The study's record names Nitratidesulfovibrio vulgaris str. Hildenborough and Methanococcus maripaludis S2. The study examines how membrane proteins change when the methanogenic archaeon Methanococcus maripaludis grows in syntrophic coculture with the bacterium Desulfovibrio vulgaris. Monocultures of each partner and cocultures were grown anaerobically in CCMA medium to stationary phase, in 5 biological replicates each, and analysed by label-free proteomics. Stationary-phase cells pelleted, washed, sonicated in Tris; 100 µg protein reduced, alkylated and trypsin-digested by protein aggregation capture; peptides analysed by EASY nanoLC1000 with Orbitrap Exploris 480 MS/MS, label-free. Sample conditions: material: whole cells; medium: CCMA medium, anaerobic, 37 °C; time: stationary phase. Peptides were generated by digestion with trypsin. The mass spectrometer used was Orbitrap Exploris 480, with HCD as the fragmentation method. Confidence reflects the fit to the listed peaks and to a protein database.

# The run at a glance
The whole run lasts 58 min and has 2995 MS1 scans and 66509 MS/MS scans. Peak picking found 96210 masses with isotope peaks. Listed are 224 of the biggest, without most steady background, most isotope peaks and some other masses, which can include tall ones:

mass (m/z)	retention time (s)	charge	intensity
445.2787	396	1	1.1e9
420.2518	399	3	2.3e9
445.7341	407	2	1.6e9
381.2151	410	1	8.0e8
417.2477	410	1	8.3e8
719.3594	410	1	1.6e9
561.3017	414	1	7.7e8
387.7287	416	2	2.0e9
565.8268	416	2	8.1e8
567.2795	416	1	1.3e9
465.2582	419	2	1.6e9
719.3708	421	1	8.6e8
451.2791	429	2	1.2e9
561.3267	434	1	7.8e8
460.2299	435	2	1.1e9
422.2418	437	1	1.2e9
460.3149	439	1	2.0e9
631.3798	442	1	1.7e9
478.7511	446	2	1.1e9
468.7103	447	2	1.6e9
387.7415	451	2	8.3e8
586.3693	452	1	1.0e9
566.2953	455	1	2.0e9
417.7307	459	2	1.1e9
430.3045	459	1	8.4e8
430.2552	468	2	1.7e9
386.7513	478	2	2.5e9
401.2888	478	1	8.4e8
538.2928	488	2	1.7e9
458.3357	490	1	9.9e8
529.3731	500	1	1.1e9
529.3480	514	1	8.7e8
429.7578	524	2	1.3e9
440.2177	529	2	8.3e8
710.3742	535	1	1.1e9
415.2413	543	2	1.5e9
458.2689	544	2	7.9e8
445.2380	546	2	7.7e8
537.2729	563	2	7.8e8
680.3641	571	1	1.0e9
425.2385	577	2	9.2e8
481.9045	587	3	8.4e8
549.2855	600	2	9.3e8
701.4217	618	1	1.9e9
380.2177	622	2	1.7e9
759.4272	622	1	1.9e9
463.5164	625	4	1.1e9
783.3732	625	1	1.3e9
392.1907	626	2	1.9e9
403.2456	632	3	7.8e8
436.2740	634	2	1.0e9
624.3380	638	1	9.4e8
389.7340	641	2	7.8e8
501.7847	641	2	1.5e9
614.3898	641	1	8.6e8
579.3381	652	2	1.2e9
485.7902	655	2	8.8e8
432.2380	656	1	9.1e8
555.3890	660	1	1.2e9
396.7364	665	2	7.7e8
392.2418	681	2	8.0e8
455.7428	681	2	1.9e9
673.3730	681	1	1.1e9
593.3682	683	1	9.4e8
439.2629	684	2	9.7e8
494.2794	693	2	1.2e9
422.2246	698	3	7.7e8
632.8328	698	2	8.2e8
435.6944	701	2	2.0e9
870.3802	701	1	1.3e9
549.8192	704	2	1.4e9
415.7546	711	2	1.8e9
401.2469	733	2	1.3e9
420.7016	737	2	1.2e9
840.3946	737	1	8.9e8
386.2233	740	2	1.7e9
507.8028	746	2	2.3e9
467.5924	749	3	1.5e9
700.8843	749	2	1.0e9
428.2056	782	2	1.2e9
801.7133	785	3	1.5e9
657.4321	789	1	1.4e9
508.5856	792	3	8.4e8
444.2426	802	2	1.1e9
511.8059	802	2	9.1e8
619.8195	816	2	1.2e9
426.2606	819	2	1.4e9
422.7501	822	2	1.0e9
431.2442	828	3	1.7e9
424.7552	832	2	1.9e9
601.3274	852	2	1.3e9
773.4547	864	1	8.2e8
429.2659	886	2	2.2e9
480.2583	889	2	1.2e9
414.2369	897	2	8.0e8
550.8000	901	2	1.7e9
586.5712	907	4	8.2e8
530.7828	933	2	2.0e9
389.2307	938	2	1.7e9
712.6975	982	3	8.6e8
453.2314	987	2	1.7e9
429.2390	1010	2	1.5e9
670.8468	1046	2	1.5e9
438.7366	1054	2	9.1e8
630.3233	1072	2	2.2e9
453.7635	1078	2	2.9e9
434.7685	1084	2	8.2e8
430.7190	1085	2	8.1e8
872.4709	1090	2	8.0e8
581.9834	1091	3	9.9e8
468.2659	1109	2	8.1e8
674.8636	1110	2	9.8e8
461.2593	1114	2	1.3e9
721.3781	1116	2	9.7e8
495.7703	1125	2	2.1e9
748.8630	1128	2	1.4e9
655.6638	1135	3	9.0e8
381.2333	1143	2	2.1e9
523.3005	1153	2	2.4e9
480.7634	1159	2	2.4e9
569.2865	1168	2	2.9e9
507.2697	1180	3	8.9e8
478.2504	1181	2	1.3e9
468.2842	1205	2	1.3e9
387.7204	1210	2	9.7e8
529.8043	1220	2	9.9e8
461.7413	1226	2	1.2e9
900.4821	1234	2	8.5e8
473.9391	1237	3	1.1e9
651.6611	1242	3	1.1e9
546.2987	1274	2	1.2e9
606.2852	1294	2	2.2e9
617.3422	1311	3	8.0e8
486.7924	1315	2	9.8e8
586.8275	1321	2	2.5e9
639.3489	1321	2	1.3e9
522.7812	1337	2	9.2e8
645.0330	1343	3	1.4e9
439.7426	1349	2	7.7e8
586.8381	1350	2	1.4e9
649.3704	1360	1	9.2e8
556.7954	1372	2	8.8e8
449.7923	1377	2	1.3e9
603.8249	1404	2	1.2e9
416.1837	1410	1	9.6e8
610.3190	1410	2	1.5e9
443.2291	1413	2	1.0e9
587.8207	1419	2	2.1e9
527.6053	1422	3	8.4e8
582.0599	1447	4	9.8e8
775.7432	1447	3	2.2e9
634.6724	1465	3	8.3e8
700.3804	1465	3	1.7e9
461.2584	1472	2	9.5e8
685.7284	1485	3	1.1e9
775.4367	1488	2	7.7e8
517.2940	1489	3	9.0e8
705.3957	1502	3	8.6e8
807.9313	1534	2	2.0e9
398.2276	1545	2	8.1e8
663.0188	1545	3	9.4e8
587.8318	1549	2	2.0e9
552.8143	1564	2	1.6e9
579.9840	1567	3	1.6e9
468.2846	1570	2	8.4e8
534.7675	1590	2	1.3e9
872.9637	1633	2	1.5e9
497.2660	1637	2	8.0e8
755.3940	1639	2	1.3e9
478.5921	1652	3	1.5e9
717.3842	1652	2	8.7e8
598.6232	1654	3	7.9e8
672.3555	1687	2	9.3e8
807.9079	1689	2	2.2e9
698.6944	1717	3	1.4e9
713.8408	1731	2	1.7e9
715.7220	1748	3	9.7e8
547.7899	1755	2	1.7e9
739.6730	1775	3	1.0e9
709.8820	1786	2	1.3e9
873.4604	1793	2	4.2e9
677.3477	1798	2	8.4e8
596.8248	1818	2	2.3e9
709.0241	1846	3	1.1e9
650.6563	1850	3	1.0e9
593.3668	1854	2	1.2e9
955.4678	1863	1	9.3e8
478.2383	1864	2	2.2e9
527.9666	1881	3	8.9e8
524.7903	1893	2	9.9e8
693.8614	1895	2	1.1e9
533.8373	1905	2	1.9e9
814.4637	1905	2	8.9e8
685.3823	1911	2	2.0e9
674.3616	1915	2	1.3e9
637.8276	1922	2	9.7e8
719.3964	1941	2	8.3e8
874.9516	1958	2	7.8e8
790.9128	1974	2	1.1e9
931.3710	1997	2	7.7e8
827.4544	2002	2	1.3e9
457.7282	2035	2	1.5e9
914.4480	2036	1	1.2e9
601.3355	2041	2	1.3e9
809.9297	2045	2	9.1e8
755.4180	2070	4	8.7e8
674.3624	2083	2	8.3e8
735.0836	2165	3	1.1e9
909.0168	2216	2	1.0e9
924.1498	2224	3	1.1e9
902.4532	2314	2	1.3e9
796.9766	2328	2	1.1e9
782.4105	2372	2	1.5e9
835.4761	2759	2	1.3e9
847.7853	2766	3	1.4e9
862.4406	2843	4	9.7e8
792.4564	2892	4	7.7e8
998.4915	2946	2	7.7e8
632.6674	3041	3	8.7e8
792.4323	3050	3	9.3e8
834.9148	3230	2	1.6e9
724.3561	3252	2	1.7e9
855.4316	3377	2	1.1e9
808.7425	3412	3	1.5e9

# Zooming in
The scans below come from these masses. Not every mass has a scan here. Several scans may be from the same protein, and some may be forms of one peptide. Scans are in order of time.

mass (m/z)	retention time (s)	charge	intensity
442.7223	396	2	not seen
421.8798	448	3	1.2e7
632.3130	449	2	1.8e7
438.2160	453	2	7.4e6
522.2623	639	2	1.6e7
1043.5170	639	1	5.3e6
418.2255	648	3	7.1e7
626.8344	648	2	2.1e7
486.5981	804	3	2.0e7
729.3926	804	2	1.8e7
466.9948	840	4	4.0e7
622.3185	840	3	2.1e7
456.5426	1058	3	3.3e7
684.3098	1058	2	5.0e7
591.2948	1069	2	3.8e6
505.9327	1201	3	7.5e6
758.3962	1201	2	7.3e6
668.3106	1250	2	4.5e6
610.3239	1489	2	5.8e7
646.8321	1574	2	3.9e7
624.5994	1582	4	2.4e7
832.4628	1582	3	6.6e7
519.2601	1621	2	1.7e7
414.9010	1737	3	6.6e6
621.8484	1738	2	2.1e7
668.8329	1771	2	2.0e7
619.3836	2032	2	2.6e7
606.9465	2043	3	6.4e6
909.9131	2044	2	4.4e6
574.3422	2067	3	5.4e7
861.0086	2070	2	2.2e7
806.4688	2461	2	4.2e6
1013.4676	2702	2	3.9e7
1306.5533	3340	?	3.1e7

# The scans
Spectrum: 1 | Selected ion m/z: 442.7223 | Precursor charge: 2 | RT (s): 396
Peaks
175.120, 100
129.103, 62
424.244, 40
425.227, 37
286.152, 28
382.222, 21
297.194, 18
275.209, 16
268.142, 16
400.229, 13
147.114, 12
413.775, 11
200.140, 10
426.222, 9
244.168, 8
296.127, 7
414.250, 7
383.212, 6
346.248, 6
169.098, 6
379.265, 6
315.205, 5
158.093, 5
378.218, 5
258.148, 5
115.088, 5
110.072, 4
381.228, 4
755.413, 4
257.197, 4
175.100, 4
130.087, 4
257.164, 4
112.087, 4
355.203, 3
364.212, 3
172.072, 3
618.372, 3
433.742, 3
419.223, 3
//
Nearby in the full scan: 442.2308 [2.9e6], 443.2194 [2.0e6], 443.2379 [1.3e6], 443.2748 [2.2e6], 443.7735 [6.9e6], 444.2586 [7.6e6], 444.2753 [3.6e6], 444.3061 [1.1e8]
Proposed peptide: unidentified

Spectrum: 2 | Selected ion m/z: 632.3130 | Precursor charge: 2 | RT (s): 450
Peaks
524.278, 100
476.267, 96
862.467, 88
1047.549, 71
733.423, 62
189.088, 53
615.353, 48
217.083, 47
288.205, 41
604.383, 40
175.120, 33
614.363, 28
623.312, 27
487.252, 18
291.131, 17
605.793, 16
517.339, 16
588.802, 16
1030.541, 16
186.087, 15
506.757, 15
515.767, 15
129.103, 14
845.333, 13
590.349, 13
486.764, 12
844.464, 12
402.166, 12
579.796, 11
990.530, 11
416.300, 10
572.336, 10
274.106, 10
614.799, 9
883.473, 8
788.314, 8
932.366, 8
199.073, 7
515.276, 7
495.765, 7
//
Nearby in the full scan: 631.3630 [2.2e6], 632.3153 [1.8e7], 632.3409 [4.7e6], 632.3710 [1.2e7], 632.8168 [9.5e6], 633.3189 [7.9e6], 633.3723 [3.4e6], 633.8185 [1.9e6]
Proposed peptide: SEGQEESTKIR (prob. 0.99)
Source protein: Protein HflC (DVU_0683, Q72E95, Nitratidesulfovibrio vulgaris)
Fragment matches: y1 (175.120), y2 (288.205), y3 (416.300), y5 (604.383), y6 (733.423), y7 (862.467), y8 (990.530), y8²⁺ (495.765), y9 (1047.549), y9²⁺ (524.278), y10²⁺ (588.802), b2 (217.083), b3 (274.106), b4 (402.166), y7-H2O (844.464), y8-H2O²⁺ (486.764), y8-NH3²⁺ (487.252), y9-H2O²⁺ (515.276), y9-NH3²⁺ (515.767), y10-H2O²⁺ (579.796), b2-H2O (199.073), a2 (189.088), precursor-H2O²⁺ (623.312), internal GQ (186.087)

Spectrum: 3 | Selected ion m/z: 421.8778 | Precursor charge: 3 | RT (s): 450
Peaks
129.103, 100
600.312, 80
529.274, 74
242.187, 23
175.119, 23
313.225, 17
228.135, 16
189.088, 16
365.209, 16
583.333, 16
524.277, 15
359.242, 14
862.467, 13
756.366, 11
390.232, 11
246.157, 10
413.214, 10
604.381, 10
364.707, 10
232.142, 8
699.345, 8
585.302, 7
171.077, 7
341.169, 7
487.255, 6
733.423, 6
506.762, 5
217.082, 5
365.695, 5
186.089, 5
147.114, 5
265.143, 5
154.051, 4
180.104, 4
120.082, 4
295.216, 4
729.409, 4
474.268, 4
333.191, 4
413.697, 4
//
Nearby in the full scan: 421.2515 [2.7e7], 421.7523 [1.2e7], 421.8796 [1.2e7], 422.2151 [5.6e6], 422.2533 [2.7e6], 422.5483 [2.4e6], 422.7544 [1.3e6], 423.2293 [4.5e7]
Same neutral mass as scan 2, at another charge and at about the same time. Shared peaks include scan 2's b2, y1, y5, y6, y7 and y9²⁺.
Proposed peptide: SEGQEESTKIR (prob. 0.99)
Source protein: Protein HflC (DVU_0683, Q72E95, Nitratidesulfovibrio vulgaris)
Fragment matches: y1 (175.119), y5 (604.381), y6 (733.423), y7 (862.467), y9²⁺ (524.277), b2 (217.082), y8-NH3²⁺ (487.255), a2 (189.088)

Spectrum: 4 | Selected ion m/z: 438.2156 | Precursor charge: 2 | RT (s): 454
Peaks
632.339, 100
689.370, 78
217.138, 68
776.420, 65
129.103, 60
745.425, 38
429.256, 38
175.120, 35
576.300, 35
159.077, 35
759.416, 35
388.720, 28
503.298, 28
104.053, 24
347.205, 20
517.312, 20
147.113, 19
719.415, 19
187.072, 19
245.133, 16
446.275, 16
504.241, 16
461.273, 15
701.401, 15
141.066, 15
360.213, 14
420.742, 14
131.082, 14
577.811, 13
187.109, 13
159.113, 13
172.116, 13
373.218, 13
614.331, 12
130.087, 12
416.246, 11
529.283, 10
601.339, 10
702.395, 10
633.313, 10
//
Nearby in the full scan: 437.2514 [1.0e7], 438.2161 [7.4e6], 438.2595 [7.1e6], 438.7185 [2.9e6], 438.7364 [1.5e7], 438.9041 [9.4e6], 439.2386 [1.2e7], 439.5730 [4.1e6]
Proposed peptide: GEGDAVATR (prob. 0.99)
Source protein: Protein HflC (DVU_0683, Q72E95, Nitratidesulfovibrio vulgaris)
Fragment matches: y1 (175.120), y3 (347.205), y4 (446.275), y5 (517.312), y6 (632.339), b2 (187.072), y6-H2O (614.331), a2 (159.077)

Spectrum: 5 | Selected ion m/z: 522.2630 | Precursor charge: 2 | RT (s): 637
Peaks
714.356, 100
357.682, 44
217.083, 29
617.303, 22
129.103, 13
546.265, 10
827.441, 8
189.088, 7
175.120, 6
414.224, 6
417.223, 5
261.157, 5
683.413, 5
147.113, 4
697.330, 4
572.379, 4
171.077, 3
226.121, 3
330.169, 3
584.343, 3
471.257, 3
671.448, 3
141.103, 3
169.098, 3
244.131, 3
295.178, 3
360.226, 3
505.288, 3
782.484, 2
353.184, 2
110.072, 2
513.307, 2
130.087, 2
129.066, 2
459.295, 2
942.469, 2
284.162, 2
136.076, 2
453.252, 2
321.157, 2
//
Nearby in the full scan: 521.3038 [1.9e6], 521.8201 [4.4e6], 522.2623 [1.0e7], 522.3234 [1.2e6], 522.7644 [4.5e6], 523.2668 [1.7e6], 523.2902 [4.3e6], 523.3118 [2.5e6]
Proposed peptide: TDLPAENQR (prob. 0.99)
Source protein: Protein HflC (DVU_0683, Q72E95, Nitratidesulfovibrio vulgaris)
Fragment matches: y1 (175.120), y3 (417.223), y4 (546.265), y5 (617.303), y6 (714.356), y6²⁺ (357.682), y7 (827.441), y7²⁺ (414.224), y8 (942.469), b2 (217.083), b3 (330.169), y6-NH3 (697.330), a2 (189.088), internal PA-CO (141.103), internal PA (169.098)

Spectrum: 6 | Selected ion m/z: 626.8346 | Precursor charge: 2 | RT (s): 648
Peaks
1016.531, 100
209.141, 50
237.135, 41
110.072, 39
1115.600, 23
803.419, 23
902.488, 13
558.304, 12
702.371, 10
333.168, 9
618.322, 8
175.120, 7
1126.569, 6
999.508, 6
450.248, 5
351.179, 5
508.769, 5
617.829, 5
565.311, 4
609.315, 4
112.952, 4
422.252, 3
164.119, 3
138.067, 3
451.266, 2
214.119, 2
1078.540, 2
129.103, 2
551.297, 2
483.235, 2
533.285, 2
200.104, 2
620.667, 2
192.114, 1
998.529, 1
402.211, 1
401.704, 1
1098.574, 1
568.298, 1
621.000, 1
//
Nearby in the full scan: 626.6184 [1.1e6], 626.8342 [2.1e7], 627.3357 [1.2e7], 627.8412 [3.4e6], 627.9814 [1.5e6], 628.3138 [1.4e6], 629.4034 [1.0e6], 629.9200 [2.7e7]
Proposed peptide: HVNVTHNYLR (prob. 0.99)
Source protein: Siroheme decarboxylase alpha subunit (ahbA, Q72DS5, Nitratidesulfovibrio vulgaris)
Fragment matches: y1 (175.120), y3 (451.266), y4 (565.311), y5 (702.371), y6 (803.419), y6²⁺ (402.211), y7 (902.488), y8 (1016.531), y8²⁺ (508.769), y9 (1115.600), y9²⁺ (558.304), b2 (237.135), b3 (351.179), b4 (450.248), b5 (551.297), b7²⁺ (401.704), b8²⁺ (483.235), b9 (1078.540), y8-H2O (998.529), y8-NH3 (999.508), y9-NH3 (1098.574), b3-H2O (333.168), b5-H2O (533.285), a2 (209.141), a4 (422.252), precursor-H2O²⁺ (617.829), precursor-NH3²⁺ (618.322), internal VN (214.119), immonium H (110.072)

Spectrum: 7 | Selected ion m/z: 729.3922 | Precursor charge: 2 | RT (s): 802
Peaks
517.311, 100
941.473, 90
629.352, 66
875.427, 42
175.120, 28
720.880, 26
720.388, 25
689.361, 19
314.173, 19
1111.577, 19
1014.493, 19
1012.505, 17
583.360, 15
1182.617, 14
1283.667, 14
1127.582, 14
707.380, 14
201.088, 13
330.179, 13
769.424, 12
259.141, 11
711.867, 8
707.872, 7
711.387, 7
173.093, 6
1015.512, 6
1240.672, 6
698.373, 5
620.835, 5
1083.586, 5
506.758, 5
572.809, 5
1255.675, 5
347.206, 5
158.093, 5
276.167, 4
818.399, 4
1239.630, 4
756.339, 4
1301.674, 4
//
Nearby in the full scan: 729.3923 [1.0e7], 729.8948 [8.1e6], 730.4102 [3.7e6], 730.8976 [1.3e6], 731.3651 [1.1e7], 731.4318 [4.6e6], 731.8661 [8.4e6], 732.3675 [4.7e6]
Compared with scan 4, this peptide measures about 582.35 Da heavier. Recurring here: scan 4's y1, y3 and y5. Shifted by that mass: scan 4's b2 to 769.424 (b7 here).
Proposed peptide: AEIIRGEGDAVATR (prob. 0.99)
Source protein: Protein HflC (DVU_0683, Q72E95, Nitratidesulfovibrio vulgaris)
Fragment matches: y1 (175.120), y2 (276.167), y3 (347.206), y5 (517.311), y7 (689.361), y8 (818.399), y9 (875.427), y11²⁺ (572.809), y12²⁺ (629.352), b2 (201.088), b3 (314.173), b5 (583.360), b7 (769.424), b9 (941.473), b10 (1012.505), b10²⁺ (506.758), b11 (1111.577), b12 (1182.617), b13 (1283.667), y1-NH3 (158.093), y2-NH3 (259.141), y3-NH3 (330.179), y10-NH3 (1014.493), y11-NH3 (1127.582), y12-NH3 (1240.672), y12-NH3²⁺ (620.835), a2 (173.093), a11 (1083.586), a13 (1255.675), precursor-H2O²⁺ (720.388), precursor-NH3²⁺ (720.880)

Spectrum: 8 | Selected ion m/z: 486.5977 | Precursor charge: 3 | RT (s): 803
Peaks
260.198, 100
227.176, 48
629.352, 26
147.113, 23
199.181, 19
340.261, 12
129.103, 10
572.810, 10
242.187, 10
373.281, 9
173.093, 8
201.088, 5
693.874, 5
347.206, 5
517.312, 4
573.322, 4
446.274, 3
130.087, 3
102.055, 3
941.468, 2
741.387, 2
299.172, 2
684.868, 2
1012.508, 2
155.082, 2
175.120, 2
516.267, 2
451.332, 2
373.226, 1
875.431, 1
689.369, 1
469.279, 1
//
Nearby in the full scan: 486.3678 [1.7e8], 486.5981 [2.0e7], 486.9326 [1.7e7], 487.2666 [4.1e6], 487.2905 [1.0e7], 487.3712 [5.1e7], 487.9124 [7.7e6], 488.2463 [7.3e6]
Same neutral mass as scan 7, at another charge and at about the same time. The peaks in common include that scan's b9, b10, y1, y3, y5, y9, y11²⁺ and y12²⁺.
Proposed peptide: AEIIRGEGDAVATR (prob. 0.99)
Source protein: Protein HflC (DVU_0683, Q72E95, Nitratidesulfovibrio vulgaris)
Fragment matches: y1 (175.120), y3 (347.206), y4 (446.274), y5 (517.312), y9 (875.431), y10²⁺ (516.267), y11²⁺ (572.810), y12²⁺ (629.352), y13²⁺ (693.874), b2 (201.088), b9 (941.468), b10 (1012.508), y13-H2O²⁺ (684.868), a2 (173.093), immonium E (102.055)

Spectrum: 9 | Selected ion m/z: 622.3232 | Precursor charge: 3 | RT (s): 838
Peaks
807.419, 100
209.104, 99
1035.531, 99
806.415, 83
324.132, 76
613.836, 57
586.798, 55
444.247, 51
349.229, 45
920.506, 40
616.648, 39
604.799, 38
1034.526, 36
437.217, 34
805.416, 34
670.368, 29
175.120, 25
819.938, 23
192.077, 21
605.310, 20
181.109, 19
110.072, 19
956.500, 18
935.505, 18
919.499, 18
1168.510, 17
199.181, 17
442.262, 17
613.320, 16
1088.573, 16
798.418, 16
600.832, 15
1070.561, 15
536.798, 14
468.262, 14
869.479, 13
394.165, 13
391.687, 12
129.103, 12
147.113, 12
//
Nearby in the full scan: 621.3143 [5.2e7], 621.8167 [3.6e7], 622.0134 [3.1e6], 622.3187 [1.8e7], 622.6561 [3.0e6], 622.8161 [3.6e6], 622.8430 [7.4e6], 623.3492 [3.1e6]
Proposed peptide: RVEHMEAEADAVRVPR (prob. 0.90)
Source protein: Phage shock protein A (pspA, Q726W8, Nitratidesulfovibrio vulgaris)
Fragment matches: y1 (175.120), y6²⁺ (349.229), y8²⁺ (442.262), b6²⁺ (391.687), b10 (1168.510), precursor-NH3³⁺ (616.648), immonium H (110.072)
Probable second peptide in the scan: AHDLPYTPAEK (2+), giving y1 (147.113), b2 (209.104), b3 (324.132), b4 (437.217), y4 (444.247), y7 (805.416)

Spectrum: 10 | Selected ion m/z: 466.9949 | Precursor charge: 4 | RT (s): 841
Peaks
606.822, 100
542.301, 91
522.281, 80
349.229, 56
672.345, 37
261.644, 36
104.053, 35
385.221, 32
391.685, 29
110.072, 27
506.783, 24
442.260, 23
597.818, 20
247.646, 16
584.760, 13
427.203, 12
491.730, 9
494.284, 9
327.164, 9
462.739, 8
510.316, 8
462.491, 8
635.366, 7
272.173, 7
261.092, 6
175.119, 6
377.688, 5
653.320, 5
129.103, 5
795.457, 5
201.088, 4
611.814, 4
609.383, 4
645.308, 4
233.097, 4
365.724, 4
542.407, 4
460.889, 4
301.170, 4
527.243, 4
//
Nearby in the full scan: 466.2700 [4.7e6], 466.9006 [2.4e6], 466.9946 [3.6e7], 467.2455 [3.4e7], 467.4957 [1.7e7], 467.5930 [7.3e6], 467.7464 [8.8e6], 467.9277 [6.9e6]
Same neutral mass as scan 9, at another charge and at about the same time. Recurring here: scan 9's b6²⁺, y1, y6²⁺ and y8²⁺.
Proposed peptide: RVEHMEAEADAVRVPR (prob. 0.99)
Source protein: Phage shock protein A (pspA, Q726W8, Nitratidesulfovibrio vulgaris)
Fragment matches: y1 (175.119), y2 (272.173), y6²⁺ (349.229), y8²⁺ (442.260), y9²⁺ (506.783), y10²⁺ (542.301), y11²⁺ (606.822), y12²⁺ (672.345), b3 (385.221), b4 (522.281), b4²⁺ (261.644), b5 (653.320), b5²⁺ (327.164), b6²⁺ (391.685), b7²⁺ (427.203), b8²⁺ (491.730), b9²⁺ (527.243), b10²⁺ (584.760), y4-NH3 (510.316), y5-NH3 (609.383), y7-NH3 (795.457), y11-H2O²⁺ (597.818), a4 (494.284), precursor-H2O⁴⁺ (462.491), precursor-NH3⁴⁺ (462.739), internal EA (201.088), internal ME-CO (233.097), internal ME (261.092), immonium M (104.053), immonium H (110.072)

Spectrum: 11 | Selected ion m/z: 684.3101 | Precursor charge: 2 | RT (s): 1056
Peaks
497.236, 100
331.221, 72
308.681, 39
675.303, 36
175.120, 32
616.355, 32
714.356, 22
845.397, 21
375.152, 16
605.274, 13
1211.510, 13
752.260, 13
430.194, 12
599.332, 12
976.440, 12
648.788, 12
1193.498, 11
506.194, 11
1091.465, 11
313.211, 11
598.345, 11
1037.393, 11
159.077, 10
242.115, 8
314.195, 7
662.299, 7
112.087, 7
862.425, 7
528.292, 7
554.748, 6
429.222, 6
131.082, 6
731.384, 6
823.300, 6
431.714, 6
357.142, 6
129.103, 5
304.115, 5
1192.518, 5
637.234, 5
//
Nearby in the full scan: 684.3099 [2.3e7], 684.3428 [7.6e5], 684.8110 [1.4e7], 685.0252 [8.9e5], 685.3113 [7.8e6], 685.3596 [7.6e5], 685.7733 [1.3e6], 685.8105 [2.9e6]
Proposed peptide: ASTDMMDAVDRR (prob. 0.99)
Source protein: Siroheme decarboxylase alpha subunit (ahbA, Q72DS5, Nitratidesulfovibrio vulgaris)
Fragment matches: y1 (175.120), y2 (331.221), y5 (616.355), y6 (731.384), y7 (862.425), y7²⁺ (431.714), y8²⁺ (497.236), y9²⁺ (554.748), y10²⁺ (605.274), y11²⁺ (648.788), b2 (159.077), b4 (375.152), b5 (506.194), b6 (637.234), b7 (752.260), b8 (823.300), b10 (1037.393), b11 (1193.498), y2-H2O (313.211), y2-NH3 (314.195), y3-NH3 (429.222), y4-NH3 (528.292), y5-H2O (598.345), y5-NH3 (599.332), y6-NH3 (714.356), y7-NH3 (845.397), y8-NH3 (976.440), y9-NH3 (1091.465), y10-NH3 (1192.518), b3-H2O (242.115), b4-H2O (357.142), a2 (131.082), precursor-H2O²⁺ (675.303), internal STD (304.115), immonium R-NH3 (112.087)

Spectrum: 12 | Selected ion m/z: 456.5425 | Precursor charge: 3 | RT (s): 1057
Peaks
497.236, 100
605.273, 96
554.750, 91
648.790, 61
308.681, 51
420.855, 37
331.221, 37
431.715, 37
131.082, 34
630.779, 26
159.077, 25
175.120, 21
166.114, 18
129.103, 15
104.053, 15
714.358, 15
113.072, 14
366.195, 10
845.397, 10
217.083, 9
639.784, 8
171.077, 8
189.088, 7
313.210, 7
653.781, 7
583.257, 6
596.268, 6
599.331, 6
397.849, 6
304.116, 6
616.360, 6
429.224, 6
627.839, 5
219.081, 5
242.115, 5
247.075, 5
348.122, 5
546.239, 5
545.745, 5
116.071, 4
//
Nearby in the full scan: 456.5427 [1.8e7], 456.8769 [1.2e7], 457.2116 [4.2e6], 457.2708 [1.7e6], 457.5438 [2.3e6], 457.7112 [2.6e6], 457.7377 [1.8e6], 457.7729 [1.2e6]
Same neutral mass as scan 11, at another charge and at about the same time. Shared peaks include scan 11's y1, y2, y5, y7²⁺, y8²⁺, y9²⁺, y10²⁺ and y11²⁺.
Proposed peptide: ASTDMMDAVDRR (prob. 0.99)
Source protein: Siroheme decarboxylase alpha subunit (ahbA, Q72DS5, Nitratidesulfovibrio vulgaris)
Fragment matches: y1 (175.120), y2 (331.221), y2²⁺ (166.114), y5 (616.360), y5²⁺ (308.681), y6²⁺ (366.195), y7²⁺ (431.715), y8²⁺ (497.236), y9²⁺ (554.750), y10²⁺ (605.273), y11²⁺ (648.790), b2 (159.077), y2-H2O (313.210), y3-NH3 (429.224), y5-NH3 (599.331), y6-NH3 (714.358), y7-NH3 (845.397), y9-H2O²⁺ (545.745), y9-NH3²⁺ (546.239), y10-H2O²⁺ (596.268), y11-H2O²⁺ (639.784), b3-H2O (242.115), a2 (131.082), internal ST-H2O (171.077), internal ST (189.088), internal TD (217.083), internal DM-CO (219.081), internal DM (247.075), internal STD (304.116), internal TDM (348.122), immonium M (104.053)

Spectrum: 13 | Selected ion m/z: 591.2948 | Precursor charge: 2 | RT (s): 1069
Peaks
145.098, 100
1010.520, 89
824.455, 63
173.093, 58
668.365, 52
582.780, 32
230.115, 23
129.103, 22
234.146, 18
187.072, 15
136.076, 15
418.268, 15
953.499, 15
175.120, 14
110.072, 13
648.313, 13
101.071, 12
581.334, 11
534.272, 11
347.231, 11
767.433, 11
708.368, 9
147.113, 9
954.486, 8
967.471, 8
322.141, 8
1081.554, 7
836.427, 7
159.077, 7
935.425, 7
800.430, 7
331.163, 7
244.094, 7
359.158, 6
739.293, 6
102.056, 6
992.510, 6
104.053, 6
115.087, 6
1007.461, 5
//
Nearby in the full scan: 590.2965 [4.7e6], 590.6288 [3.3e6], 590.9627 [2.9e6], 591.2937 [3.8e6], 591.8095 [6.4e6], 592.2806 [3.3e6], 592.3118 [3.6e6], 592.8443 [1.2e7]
Proposed peptide: RAASFDVMER (prob. 0.60)
Source protein: Phage shock protein A (pspA, Q726W8, Nitratidesulfovibrio vulgaris), if the peptide is right
Fragment matches: y1 (175.120), y4 (534.272), b6 (648.313), b9 (1007.461), precursor-NH3²⁺ (582.780), immonium E (102.056), immonium M (104.053)

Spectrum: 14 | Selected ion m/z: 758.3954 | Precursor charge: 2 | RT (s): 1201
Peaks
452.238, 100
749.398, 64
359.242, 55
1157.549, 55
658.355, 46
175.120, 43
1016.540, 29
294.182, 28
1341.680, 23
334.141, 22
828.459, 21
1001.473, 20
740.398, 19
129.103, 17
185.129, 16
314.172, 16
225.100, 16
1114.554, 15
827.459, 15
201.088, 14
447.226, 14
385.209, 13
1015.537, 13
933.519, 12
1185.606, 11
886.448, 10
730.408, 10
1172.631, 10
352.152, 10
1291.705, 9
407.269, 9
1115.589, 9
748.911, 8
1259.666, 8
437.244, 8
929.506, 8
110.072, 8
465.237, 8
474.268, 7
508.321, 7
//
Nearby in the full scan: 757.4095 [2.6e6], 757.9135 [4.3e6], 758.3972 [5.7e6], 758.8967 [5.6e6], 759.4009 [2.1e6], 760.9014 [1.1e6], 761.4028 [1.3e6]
Proposed peptide: AELALDSGREDLAR (prob. 0.99)
Source protein: Phage shock protein A (pspA, Q726W8, Nitratidesulfovibrio vulgaris)
Fragment matches: y1 (175.120), y3 (359.242), y4 (474.268), y8²⁺ (452.238), y12²⁺ (658.355), b2 (201.088), b3 (314.172), b4 (385.209), b11 (1157.549), b13 (1341.680), y8-NH3 (886.448), y9-NH3 (1001.473), y10-NH3 (1114.554), internal LA (185.129)

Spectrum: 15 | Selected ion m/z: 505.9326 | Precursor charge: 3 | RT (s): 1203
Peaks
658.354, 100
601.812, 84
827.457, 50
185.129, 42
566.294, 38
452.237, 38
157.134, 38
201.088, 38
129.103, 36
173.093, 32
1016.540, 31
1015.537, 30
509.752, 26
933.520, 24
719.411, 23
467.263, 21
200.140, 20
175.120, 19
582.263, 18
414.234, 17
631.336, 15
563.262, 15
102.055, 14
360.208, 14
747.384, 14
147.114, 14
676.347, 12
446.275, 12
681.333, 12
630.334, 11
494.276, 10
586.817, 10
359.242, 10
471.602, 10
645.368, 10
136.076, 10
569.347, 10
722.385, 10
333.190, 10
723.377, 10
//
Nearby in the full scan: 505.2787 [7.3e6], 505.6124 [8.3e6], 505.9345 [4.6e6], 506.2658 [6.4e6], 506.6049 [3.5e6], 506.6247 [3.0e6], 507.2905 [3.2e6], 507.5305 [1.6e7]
Same neutral mass as scan 14, in a different charge state and at about the same time. Recurring here: that scan's b2, y1, y3, y8²⁺ and y12²⁺.
Proposed peptide: AELALDSGREDLAR (prob. 0.99)
Source protein: Phage shock protein A (pspA, Q726W8, Nitratidesulfovibrio vulgaris)
Fragment matches: y1 (175.120), y3 (359.242), y8²⁺ (452.237), y9²⁺ (509.752), y10²⁺ (566.294), y11²⁺ (601.812), y12²⁺ (658.354), b2 (201.088), a2 (173.093), immonium E (102.055)
Probable second peptide in the scan: IAASGVSTPVHFTAR (3+), giving b2 (185.129), y4 (494.276), y5 (631.336), y7 (827.457), y9 (1015.537)

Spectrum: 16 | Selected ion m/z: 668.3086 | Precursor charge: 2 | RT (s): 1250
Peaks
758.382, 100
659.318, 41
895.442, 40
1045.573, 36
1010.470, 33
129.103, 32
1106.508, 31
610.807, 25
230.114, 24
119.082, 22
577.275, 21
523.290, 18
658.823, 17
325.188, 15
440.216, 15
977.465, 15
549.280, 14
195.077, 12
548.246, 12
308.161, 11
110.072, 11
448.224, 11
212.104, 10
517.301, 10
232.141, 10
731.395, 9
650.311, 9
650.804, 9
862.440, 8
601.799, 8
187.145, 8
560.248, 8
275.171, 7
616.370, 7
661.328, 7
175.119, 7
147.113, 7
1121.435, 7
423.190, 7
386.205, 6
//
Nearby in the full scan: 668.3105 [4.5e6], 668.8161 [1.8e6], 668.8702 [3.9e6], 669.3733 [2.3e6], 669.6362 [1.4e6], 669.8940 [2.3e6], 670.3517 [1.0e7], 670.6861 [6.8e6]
Proposed peptide: TQEDMDVLEQK (prob. 0.90)
Source protein: Phage shock protein A (pspA, Q726W8, Nitratidesulfovibrio vulgaris)
Fragment matches: y1 (147.113), y2 (275.171), y4 (517.301), y5 (616.370), y6 (731.395), y7 (862.440), y8 (977.465), y9 (1106.508), b2 (230.114), y1-H2O (129.103), y3-H2O (386.205), b2-H2O (212.104)

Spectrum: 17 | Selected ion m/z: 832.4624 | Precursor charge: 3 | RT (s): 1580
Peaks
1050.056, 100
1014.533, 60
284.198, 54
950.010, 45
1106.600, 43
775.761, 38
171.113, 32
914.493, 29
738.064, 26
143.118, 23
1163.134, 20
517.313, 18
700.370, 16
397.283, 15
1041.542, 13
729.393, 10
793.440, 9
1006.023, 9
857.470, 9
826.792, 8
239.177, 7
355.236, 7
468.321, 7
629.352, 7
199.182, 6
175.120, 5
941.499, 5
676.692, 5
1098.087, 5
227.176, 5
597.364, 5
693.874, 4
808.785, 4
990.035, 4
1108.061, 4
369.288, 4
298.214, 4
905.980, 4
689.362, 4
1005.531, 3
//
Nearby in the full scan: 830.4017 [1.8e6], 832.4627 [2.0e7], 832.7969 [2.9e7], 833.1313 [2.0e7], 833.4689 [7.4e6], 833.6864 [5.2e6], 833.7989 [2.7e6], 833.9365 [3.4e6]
Relative to scan 8, this peptide measures about 1037.59 Da heavier. Shared peaks include that scan's y1, y5, y12²⁺ and y13²⁺.
Proposed peptide: AVLLAEANQKAEIIRGEGDAVATR (prob. 0.99)
Source protein: Protein HflC (DVU_0683, Q72E95, Nitratidesulfovibrio vulgaris)
Fragment matches: y1 (175.120), y5 (517.313), y7 (689.362), y12²⁺ (629.352), y13²⁺ (693.874), y14²⁺ (729.393), y15²⁺ (793.440), y16²⁺ (857.470), y17²⁺ (914.493), y18²⁺ (950.010), y19²⁺ (1014.533), y20²⁺ (1050.056), y21²⁺ (1106.600), y21³⁺ (738.064), y22²⁺ (1163.134), y22³⁺ (775.761), y23³⁺ (808.785), b2 (171.113), b3 (284.198), b4 (397.283), b5 (468.321), b6 (597.364), b19²⁺ (990.035), y17-NH3²⁺ (905.980), y18-NH3²⁺ (941.499), y19-H2O²⁺ (1005.531), y19-NH3²⁺ (1006.023), y20-NH3²⁺ (1041.542), y21-NH3²⁺ (1098.087), a2 (143.118), a4 (369.288), precursor-NH3³⁺ (826.792), internal LL-CO (199.182), internal LL (227.176), internal LLA (298.214)

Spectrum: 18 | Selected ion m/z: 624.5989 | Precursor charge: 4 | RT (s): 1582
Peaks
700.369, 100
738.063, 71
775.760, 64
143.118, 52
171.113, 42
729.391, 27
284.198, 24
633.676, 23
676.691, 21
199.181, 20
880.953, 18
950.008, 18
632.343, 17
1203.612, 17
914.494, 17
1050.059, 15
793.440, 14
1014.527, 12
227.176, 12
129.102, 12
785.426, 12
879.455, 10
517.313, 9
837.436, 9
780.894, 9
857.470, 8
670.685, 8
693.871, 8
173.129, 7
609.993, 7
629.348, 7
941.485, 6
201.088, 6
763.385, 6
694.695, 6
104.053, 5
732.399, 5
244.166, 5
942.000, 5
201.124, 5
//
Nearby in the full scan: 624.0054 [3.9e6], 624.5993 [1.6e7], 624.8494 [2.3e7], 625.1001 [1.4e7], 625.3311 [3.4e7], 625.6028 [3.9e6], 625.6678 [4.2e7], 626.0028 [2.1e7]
The same neutral mass as scan 17, at another charge and at about the same time. Recurring here: that scan's y15²⁺, y16²⁺, y17²⁺, y18²⁺, y19²⁺, y20²⁺, y21³⁺ and y22³⁺.
Proposed peptide: AVLLAEANQKAEIIRGEGDAVATR (prob. 0.99)
Source protein: Protein HflC (DVU_0683, Q72E95, Nitratidesulfovibrio vulgaris)
Fragment matches: y5 (517.313), y6 (632.343), y12²⁺ (629.348), y13²⁺ (693.871), y14²⁺ (729.391), y15²⁺ (793.440), y16²⁺ (857.470), y17²⁺ (914.494), y17³⁺ (609.993), y18²⁺ (950.008), y18³⁺ (633.676), y19²⁺ (1014.527), y19³⁺ (676.691), y20²⁺ (1050.059), y20³⁺ (700.369), y21³⁺ (738.063), y22³⁺ (775.760), b2 (171.113), b3 (284.198), a2 (143.118), internal LL-CO (199.181), internal AE (201.088), internal LL (227.176)

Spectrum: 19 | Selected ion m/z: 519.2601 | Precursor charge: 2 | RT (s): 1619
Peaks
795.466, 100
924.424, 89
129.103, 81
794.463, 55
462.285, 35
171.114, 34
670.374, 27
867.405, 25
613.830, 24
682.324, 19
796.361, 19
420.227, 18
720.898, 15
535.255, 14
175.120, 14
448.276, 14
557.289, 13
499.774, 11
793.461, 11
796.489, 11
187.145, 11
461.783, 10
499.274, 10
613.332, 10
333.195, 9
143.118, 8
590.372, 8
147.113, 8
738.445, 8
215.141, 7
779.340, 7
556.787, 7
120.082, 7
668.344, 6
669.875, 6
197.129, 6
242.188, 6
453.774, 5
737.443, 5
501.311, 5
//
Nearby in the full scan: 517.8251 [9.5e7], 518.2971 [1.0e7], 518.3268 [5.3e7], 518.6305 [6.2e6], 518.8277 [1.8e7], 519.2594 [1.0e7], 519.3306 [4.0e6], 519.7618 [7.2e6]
Proposed peptide: LGANFDSWK (prob. 0.99)
Source protein: Siroheme decarboxylase alpha subunit (ahbA, Q72DS5, Nitratidesulfovibrio vulgaris)
Fragment matches: y1 (147.113), y2 (333.195), y3 (420.227), y4 (535.255), y5 (682.324), y6 (796.361), y7 (867.405), y8 (924.424), b2 (171.114), y1-H2O (129.103), y6-NH3 (779.340), a2 (143.118), immonium F (120.082)

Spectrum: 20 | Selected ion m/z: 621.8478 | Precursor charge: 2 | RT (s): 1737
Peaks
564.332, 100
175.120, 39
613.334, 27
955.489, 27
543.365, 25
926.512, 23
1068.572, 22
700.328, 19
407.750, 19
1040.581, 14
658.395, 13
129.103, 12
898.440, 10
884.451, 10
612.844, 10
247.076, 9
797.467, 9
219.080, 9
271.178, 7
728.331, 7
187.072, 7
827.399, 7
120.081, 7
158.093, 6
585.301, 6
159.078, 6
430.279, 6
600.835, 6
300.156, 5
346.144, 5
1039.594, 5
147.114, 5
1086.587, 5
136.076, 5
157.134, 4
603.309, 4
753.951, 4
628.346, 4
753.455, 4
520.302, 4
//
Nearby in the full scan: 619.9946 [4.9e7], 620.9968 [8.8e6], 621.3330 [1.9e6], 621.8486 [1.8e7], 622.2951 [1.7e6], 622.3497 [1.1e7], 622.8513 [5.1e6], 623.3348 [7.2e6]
Proposed peptide: DAIERDLAALR (prob. 0.99)
Source protein: Phage shock protein A (pspA, Q726W8, Nitratidesulfovibrio vulgaris)
Fragment matches: y1 (175.120), y4 (430.279), y5 (543.365), y6 (658.395), y7²⁺ (407.750), y10²⁺ (564.332), b2 (187.072), b3 (300.156), b5 (585.301), b6 (700.328), b8 (884.451), b9 (955.489), b10 (1068.572), y1-NH3 (158.093), y2-NH3 (271.178), y7-NH3 (797.467), y8-NH3 (926.512), y9-NH3 (1039.594), y9-NH3²⁺ (520.302), a2 (159.078), a10 (1040.581), precursor-H2O²⁺ (612.844), precursor-NH3²⁺ (613.334)

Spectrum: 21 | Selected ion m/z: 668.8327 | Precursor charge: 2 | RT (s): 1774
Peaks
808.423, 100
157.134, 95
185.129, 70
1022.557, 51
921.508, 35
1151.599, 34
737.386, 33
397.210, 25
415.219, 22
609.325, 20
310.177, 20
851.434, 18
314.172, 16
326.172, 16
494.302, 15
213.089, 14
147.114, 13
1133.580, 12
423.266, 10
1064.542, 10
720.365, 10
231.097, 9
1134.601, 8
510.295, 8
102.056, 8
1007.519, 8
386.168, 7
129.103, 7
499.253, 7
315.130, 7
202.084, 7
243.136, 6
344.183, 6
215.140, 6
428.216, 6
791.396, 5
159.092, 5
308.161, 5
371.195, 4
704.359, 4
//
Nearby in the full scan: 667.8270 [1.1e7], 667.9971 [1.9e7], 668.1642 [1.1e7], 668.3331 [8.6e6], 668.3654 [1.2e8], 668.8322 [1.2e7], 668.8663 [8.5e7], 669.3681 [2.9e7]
Proposed peptide: SGGAGGVFADLETR (prob. 0.90)
Source protein: Phage shock protein A (pspA, Q726W8, Nitratidesulfovibrio vulgaris)
Fragment matches: y6 (704.359), y7 (851.434), y9 (1007.519), y10 (1064.542), b3 (202.084), immonium E (102.056)
Probable second peptide in the scan: ALETLAQDALYK (2+), giving y1 (147.114), b2 (185.129), y2 (310.177), b3 (314.172), b4 (415.219), y4 (494.302), y5 (609.325), y6 (737.386), y7 (808.423), y8 (921.508), y9 (1022.557), y10 (1151.599)

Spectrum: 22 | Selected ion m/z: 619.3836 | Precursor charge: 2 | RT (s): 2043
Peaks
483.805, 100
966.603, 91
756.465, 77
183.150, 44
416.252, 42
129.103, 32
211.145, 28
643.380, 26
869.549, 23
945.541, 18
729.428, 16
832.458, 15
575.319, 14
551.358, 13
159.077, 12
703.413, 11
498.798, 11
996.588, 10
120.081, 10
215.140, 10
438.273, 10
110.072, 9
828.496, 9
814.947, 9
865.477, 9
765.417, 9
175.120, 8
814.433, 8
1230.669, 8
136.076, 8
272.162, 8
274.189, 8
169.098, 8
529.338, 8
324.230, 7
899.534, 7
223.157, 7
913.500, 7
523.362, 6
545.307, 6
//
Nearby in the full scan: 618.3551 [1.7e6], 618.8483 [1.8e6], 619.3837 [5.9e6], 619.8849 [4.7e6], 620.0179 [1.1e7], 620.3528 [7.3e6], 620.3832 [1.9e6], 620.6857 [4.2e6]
Proposed peptide: TGIPILNLPATK (prob. 0.99)
Source protein: Siroheme decarboxylase alpha subunit (ahbA, Q72DS5, Nitratidesulfovibrio vulgaris)
Fragment matches: y4 (416.252), y5 (529.338), y6 (643.380), y7 (756.465), y8 (869.549), y9 (966.603), y9²⁺ (483.805), b2 (159.077), b3 (272.162), y1-H2O (129.103), internal PA (169.098), internal IP-CO (183.150), internal IP (211.145), internal IPI (324.230), internal PILN (438.273), internal PILNL (551.358)
Probable second peptide in the scan: KTVDALDAVLEKATEVR (3+), giving y1 (175.120), y2 (274.189), y5 (575.319), y6 (703.413), b8 (814.433), y7 (832.458), b9 (913.500), y8 (945.541), y11 (1230.669)

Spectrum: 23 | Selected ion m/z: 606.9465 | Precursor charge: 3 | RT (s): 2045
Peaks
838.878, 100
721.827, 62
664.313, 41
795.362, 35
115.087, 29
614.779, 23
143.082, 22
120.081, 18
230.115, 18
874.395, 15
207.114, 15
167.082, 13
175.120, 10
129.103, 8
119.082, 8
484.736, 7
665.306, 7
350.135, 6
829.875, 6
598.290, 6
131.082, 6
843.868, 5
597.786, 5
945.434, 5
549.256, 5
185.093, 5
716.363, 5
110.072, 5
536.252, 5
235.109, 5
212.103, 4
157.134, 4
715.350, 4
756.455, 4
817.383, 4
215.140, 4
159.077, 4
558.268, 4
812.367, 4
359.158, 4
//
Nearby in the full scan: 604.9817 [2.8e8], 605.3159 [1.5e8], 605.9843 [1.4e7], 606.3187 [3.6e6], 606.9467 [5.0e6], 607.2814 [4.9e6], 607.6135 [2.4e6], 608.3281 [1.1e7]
Proposed peptide: AASFDVMERFETMER (prob. 0.99)
Source protein: Phage shock protein A (pspA, Q726W8, Nitratidesulfovibrio vulgaris)
Fragment matches: y1 (175.120), y4 (536.252), y6 (812.367), y7²⁺ (484.736), y8²⁺ (549.256), y9²⁺ (614.779), y10²⁺ (664.313), y11²⁺ (721.827), y12²⁺ (795.362), y13²⁺ (838.878), y14²⁺ (874.395), b2 (143.082), b3 (230.115), y13-H2O²⁺ (829.875), b3-H2O (212.103), a2 (115.087), internal AS-CO (131.082), internal AS (159.077), internal SF-CO (207.114), internal SF (235.109), internal SFD (350.135), immonium F (120.081)

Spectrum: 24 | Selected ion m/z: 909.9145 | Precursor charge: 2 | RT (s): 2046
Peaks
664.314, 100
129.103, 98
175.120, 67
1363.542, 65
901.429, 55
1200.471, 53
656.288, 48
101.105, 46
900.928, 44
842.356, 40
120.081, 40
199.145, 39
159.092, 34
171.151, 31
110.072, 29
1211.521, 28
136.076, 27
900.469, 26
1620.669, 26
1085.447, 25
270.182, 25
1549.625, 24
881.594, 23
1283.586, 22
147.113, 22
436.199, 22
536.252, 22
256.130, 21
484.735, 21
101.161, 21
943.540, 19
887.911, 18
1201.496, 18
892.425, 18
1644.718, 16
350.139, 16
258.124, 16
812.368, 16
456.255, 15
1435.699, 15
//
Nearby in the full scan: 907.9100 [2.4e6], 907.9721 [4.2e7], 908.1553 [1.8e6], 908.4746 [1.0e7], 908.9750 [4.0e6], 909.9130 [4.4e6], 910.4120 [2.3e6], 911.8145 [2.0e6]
Same neutral mass as scan 23, in a different charge state and at about the same time. Shared peaks include scan 23's y1, y4, y6, y7²⁺ and y10²⁺.
Proposed peptide: AASFDVMERFETMER (prob. 0.90)
Source protein: Phage shock protein A (pspA, Q726W8, Nitratidesulfovibrio vulgaris)
Fragment matches: y1 (175.120), y4 (536.252), y6 (812.368), y7²⁺ (484.735), y10²⁺ (664.314), b11 (1283.586), b14 (1644.718), y9-NH3 (1211.521), precursor-H2O²⁺ (900.928), internal SFD (350.139), immonium F (120.081), precursor-H2O²⁺ iso1 (901.429)

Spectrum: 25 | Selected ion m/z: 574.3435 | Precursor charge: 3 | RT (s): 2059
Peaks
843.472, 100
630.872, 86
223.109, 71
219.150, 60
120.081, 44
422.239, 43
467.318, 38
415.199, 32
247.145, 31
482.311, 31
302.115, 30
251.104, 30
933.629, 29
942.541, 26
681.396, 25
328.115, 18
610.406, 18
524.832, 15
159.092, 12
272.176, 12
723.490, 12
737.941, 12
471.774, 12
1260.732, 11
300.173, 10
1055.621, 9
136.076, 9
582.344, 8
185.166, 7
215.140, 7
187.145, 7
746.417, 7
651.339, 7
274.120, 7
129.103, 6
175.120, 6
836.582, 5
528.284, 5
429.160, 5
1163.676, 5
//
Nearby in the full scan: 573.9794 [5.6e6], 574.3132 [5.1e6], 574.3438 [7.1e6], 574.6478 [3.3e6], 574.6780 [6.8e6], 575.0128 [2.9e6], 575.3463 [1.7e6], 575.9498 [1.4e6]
Proposed peptide: FVLTPDDPLLKPIRP (prob. 0.99)
Source protein: Protein HflC (DVU_0683, Q72E95, Nitratidesulfovibrio vulgaris)
Fragment matches: y2 (272.176), y4 (482.311), y5 (610.406), y6 (723.490), y7 (836.582), y8 (933.629), y8²⁺ (467.318), y9²⁺ (524.832), y10 (1163.676), y10²⁺ (582.344), y11 (1260.732), y11²⁺ (630.872), y12²⁺ (681.396), y13²⁺ (737.941), b2 (247.145), a2 (219.150), internal LT-CO (187.145), internal LT (215.140), internal PDD (328.115), internal PDDPLL (651.339), immonium F (120.081)

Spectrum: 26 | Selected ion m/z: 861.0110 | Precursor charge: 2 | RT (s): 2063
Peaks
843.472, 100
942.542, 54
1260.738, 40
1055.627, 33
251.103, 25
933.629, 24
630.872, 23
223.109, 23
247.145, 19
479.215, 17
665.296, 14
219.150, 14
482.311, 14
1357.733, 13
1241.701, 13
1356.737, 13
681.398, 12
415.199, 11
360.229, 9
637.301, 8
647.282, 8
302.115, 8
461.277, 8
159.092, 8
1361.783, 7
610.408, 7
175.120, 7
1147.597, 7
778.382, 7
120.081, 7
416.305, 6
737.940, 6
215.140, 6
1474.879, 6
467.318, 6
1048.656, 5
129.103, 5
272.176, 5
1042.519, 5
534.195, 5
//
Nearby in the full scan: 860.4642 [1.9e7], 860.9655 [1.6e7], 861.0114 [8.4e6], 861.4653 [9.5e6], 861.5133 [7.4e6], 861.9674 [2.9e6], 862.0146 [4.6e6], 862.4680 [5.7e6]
Same neutral mass as scan 25, in a different charge state and at about the same time. Recurring here: scan 25's y4, y5, y8, y8²⁺, y11, y11²⁺, y12²⁺ and y13²⁺.
Proposed peptide: FVLTPDDPLLKPIRP (prob. 0.99)
Source protein: Protein HflC (DVU_0683, Q72E95, Nitratidesulfovibrio vulgaris)
Fragment matches: y2 (272.176), y4 (482.311), y5 (610.408), y8 (933.629), y8²⁺ (467.318), y9 (1048.656), y11 (1260.738), y11²⁺ (630.872), y12 (1361.783), y12²⁺ (681.398), y13 (1474.879), y13²⁺ (737.940), b2 (247.145), b3 (360.229), b4 (461.277), a2 (219.150), immonium F (120.081)

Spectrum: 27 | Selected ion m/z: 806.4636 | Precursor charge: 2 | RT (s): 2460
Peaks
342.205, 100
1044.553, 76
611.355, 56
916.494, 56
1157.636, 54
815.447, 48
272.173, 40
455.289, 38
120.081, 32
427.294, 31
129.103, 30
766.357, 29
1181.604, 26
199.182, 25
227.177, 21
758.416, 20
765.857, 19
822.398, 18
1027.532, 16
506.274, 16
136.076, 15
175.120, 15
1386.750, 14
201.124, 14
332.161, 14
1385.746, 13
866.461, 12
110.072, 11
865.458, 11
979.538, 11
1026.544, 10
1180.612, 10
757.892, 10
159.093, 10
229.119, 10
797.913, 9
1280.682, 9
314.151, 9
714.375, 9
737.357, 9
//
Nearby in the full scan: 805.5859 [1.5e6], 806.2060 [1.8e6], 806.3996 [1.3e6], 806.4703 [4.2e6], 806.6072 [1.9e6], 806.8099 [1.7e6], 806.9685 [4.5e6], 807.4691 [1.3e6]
Proposed peptide: LLDIIQTGFPIEPR (prob. 0.99)
Source protein: Siroheme decarboxylase alpha subunit (ahbA, Q72DS5, Nitratidesulfovibrio vulgaris)
Fragment matches: y1 (175.120), y2 (272.173), y5 (611.355), y7 (815.447), y8 (916.494), y9 (1044.553), y10 (1157.636), y12 (1385.746), b2 (227.177), b3 (342.205), b4 (455.289), y9-H2O (1026.544), y9-NH3 (1027.532), a2 (199.182), a4 (427.294), internal LD-CO (201.124), internal LD (229.119), immonium F (120.081), y12 iso1 (1386.750)

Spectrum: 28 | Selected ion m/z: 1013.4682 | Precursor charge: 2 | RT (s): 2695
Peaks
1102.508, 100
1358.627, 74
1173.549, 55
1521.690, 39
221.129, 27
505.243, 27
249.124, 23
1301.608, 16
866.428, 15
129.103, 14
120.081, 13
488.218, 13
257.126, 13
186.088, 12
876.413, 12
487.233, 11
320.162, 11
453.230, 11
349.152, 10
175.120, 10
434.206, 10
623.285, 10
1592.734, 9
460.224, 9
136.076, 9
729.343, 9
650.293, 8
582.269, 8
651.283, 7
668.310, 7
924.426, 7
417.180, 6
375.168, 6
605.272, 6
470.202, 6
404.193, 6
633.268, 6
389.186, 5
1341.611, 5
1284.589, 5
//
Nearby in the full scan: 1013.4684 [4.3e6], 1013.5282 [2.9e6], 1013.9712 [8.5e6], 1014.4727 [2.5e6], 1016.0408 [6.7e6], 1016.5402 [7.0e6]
Proposed peptide: TFANAYGQAPEFFEFMR (prob. 0.99)
Source protein: Protein HflC (DVU_0683, Q72E95, Nitratidesulfovibrio vulgaris)
Fragment matches: y1 (175.120), y3 (453.230), y4 (582.269), y5 (729.343), y6 (876.413), y8 (1102.508), y9 (1173.549), y10 (1301.608), y11 (1358.627), y12 (1521.690), y13 (1592.734), b2 (249.124), b3 (320.162), b4 (434.206), b5 (505.243), b6 (668.310), b9 (924.426), y10-NH3 (1284.589), y11-NH3 (1341.611), b4-NH3 (417.180), b5-H2O (487.233), b5-NH3 (488.218), b6-H2O (650.293), b6-NH3 (651.283), a2 (221.129), internal AN (186.088), internal ANA (257.126), internal NAY (349.152), internal FANA (404.193), immonium F (120.081), immonium Y (136.076)

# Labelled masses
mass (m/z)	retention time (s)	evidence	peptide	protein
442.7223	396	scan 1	not assigned	-
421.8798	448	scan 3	SEGQEESTKIR	Protein HflC (Q72E95)
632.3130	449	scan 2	SEGQEESTKIR	Protein HflC (Q72E95)
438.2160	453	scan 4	GEGDAVATR	Protein HflC (Q72E95)
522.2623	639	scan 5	TDLPAENQR	Protein HflC (Q72E95)
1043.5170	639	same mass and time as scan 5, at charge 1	TDLPAENQR	Protein HflC (Q72E95)
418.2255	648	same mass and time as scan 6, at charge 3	HVNVTHNYLR	ahbA
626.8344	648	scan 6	HVNVTHNYLR	ahbA
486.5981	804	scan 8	AEIIRGEGDAVATR	Protein HflC (Q72E95)
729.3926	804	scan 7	AEIIRGEGDAVATR	Protein HflC (Q72E95)
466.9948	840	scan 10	RVEHMEAEADAVRVPR	pspA
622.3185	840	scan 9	RVEHMEAEADAVRVPR	pspA
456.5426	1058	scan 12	ASTDMMDAVDRR	ahbA
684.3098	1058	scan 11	ASTDMMDAVDRR	ahbA
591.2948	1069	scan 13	RAASFDVMER (uncertain)	pspA, if the peptide is right
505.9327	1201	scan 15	AELALDSGREDLAR	pspA
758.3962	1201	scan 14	AELALDSGREDLAR	pspA
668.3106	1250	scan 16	TQEDMDVLEQK	pspA
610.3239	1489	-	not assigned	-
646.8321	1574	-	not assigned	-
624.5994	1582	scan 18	AVLLAEANQKAEIIRGEGDAVATR	Protein HflC (Q72E95)
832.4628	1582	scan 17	AVLLAEANQKAEIIRGEGDAVATR	Protein HflC (Q72E95)
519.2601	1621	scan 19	LGANFDSWK	ahbA
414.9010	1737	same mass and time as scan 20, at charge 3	DAIERDLAALR	pspA
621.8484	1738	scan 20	DAIERDLAALR	pspA
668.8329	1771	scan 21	SGGAGGVFADLETR	pspA
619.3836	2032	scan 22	TGIPILNLPATK	ahbA
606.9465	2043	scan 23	AASFDVMERFETMER	pspA
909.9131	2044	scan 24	AASFDVMERFETMER	pspA
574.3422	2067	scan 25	FVLTPDDPLLKPIRP	Protein HflC (Q72E95)
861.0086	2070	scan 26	FVLTPDDPLLKPIRP	Protein HflC (Q72E95)
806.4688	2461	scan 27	LLDIIQTGFPIEPR	ahbA
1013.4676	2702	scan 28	TFANAYGQAPEFFEFMR	Protein HflC (Q72E95)
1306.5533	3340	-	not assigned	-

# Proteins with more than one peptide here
- Scans 2, 3, 4, 5, 7, 8, 17, 18, 25, 26 and 28: 7 peptides of Protein HflC (DVU_0683, Q72E95, Nitratidesulfovibrio vulgaris). These scans cover residues 169-177, 196-206, 214-254 and 269-283 of its 283 residues.
- Scans 6, 11, 12, 19, 22 and 27: 5 peptides of Siroheme decarboxylase alpha subunit (ahbA, Q72DS5, Nitratidesulfovibrio vulgaris). These scans cover residues 24-49, 81-89, 116-125 and 154-165 of its 176 residues.
- Scans 9, 10, 14, 15, 16, 20, 21, 23 and 24: 6 peptides of Phage shock protein A (pspA, Q726W8, Nitratidesulfovibrio vulgaris). These scans cover residues 75-88, 118-128 and 159-214 of its 221 residues. Scan 13 may belong here too.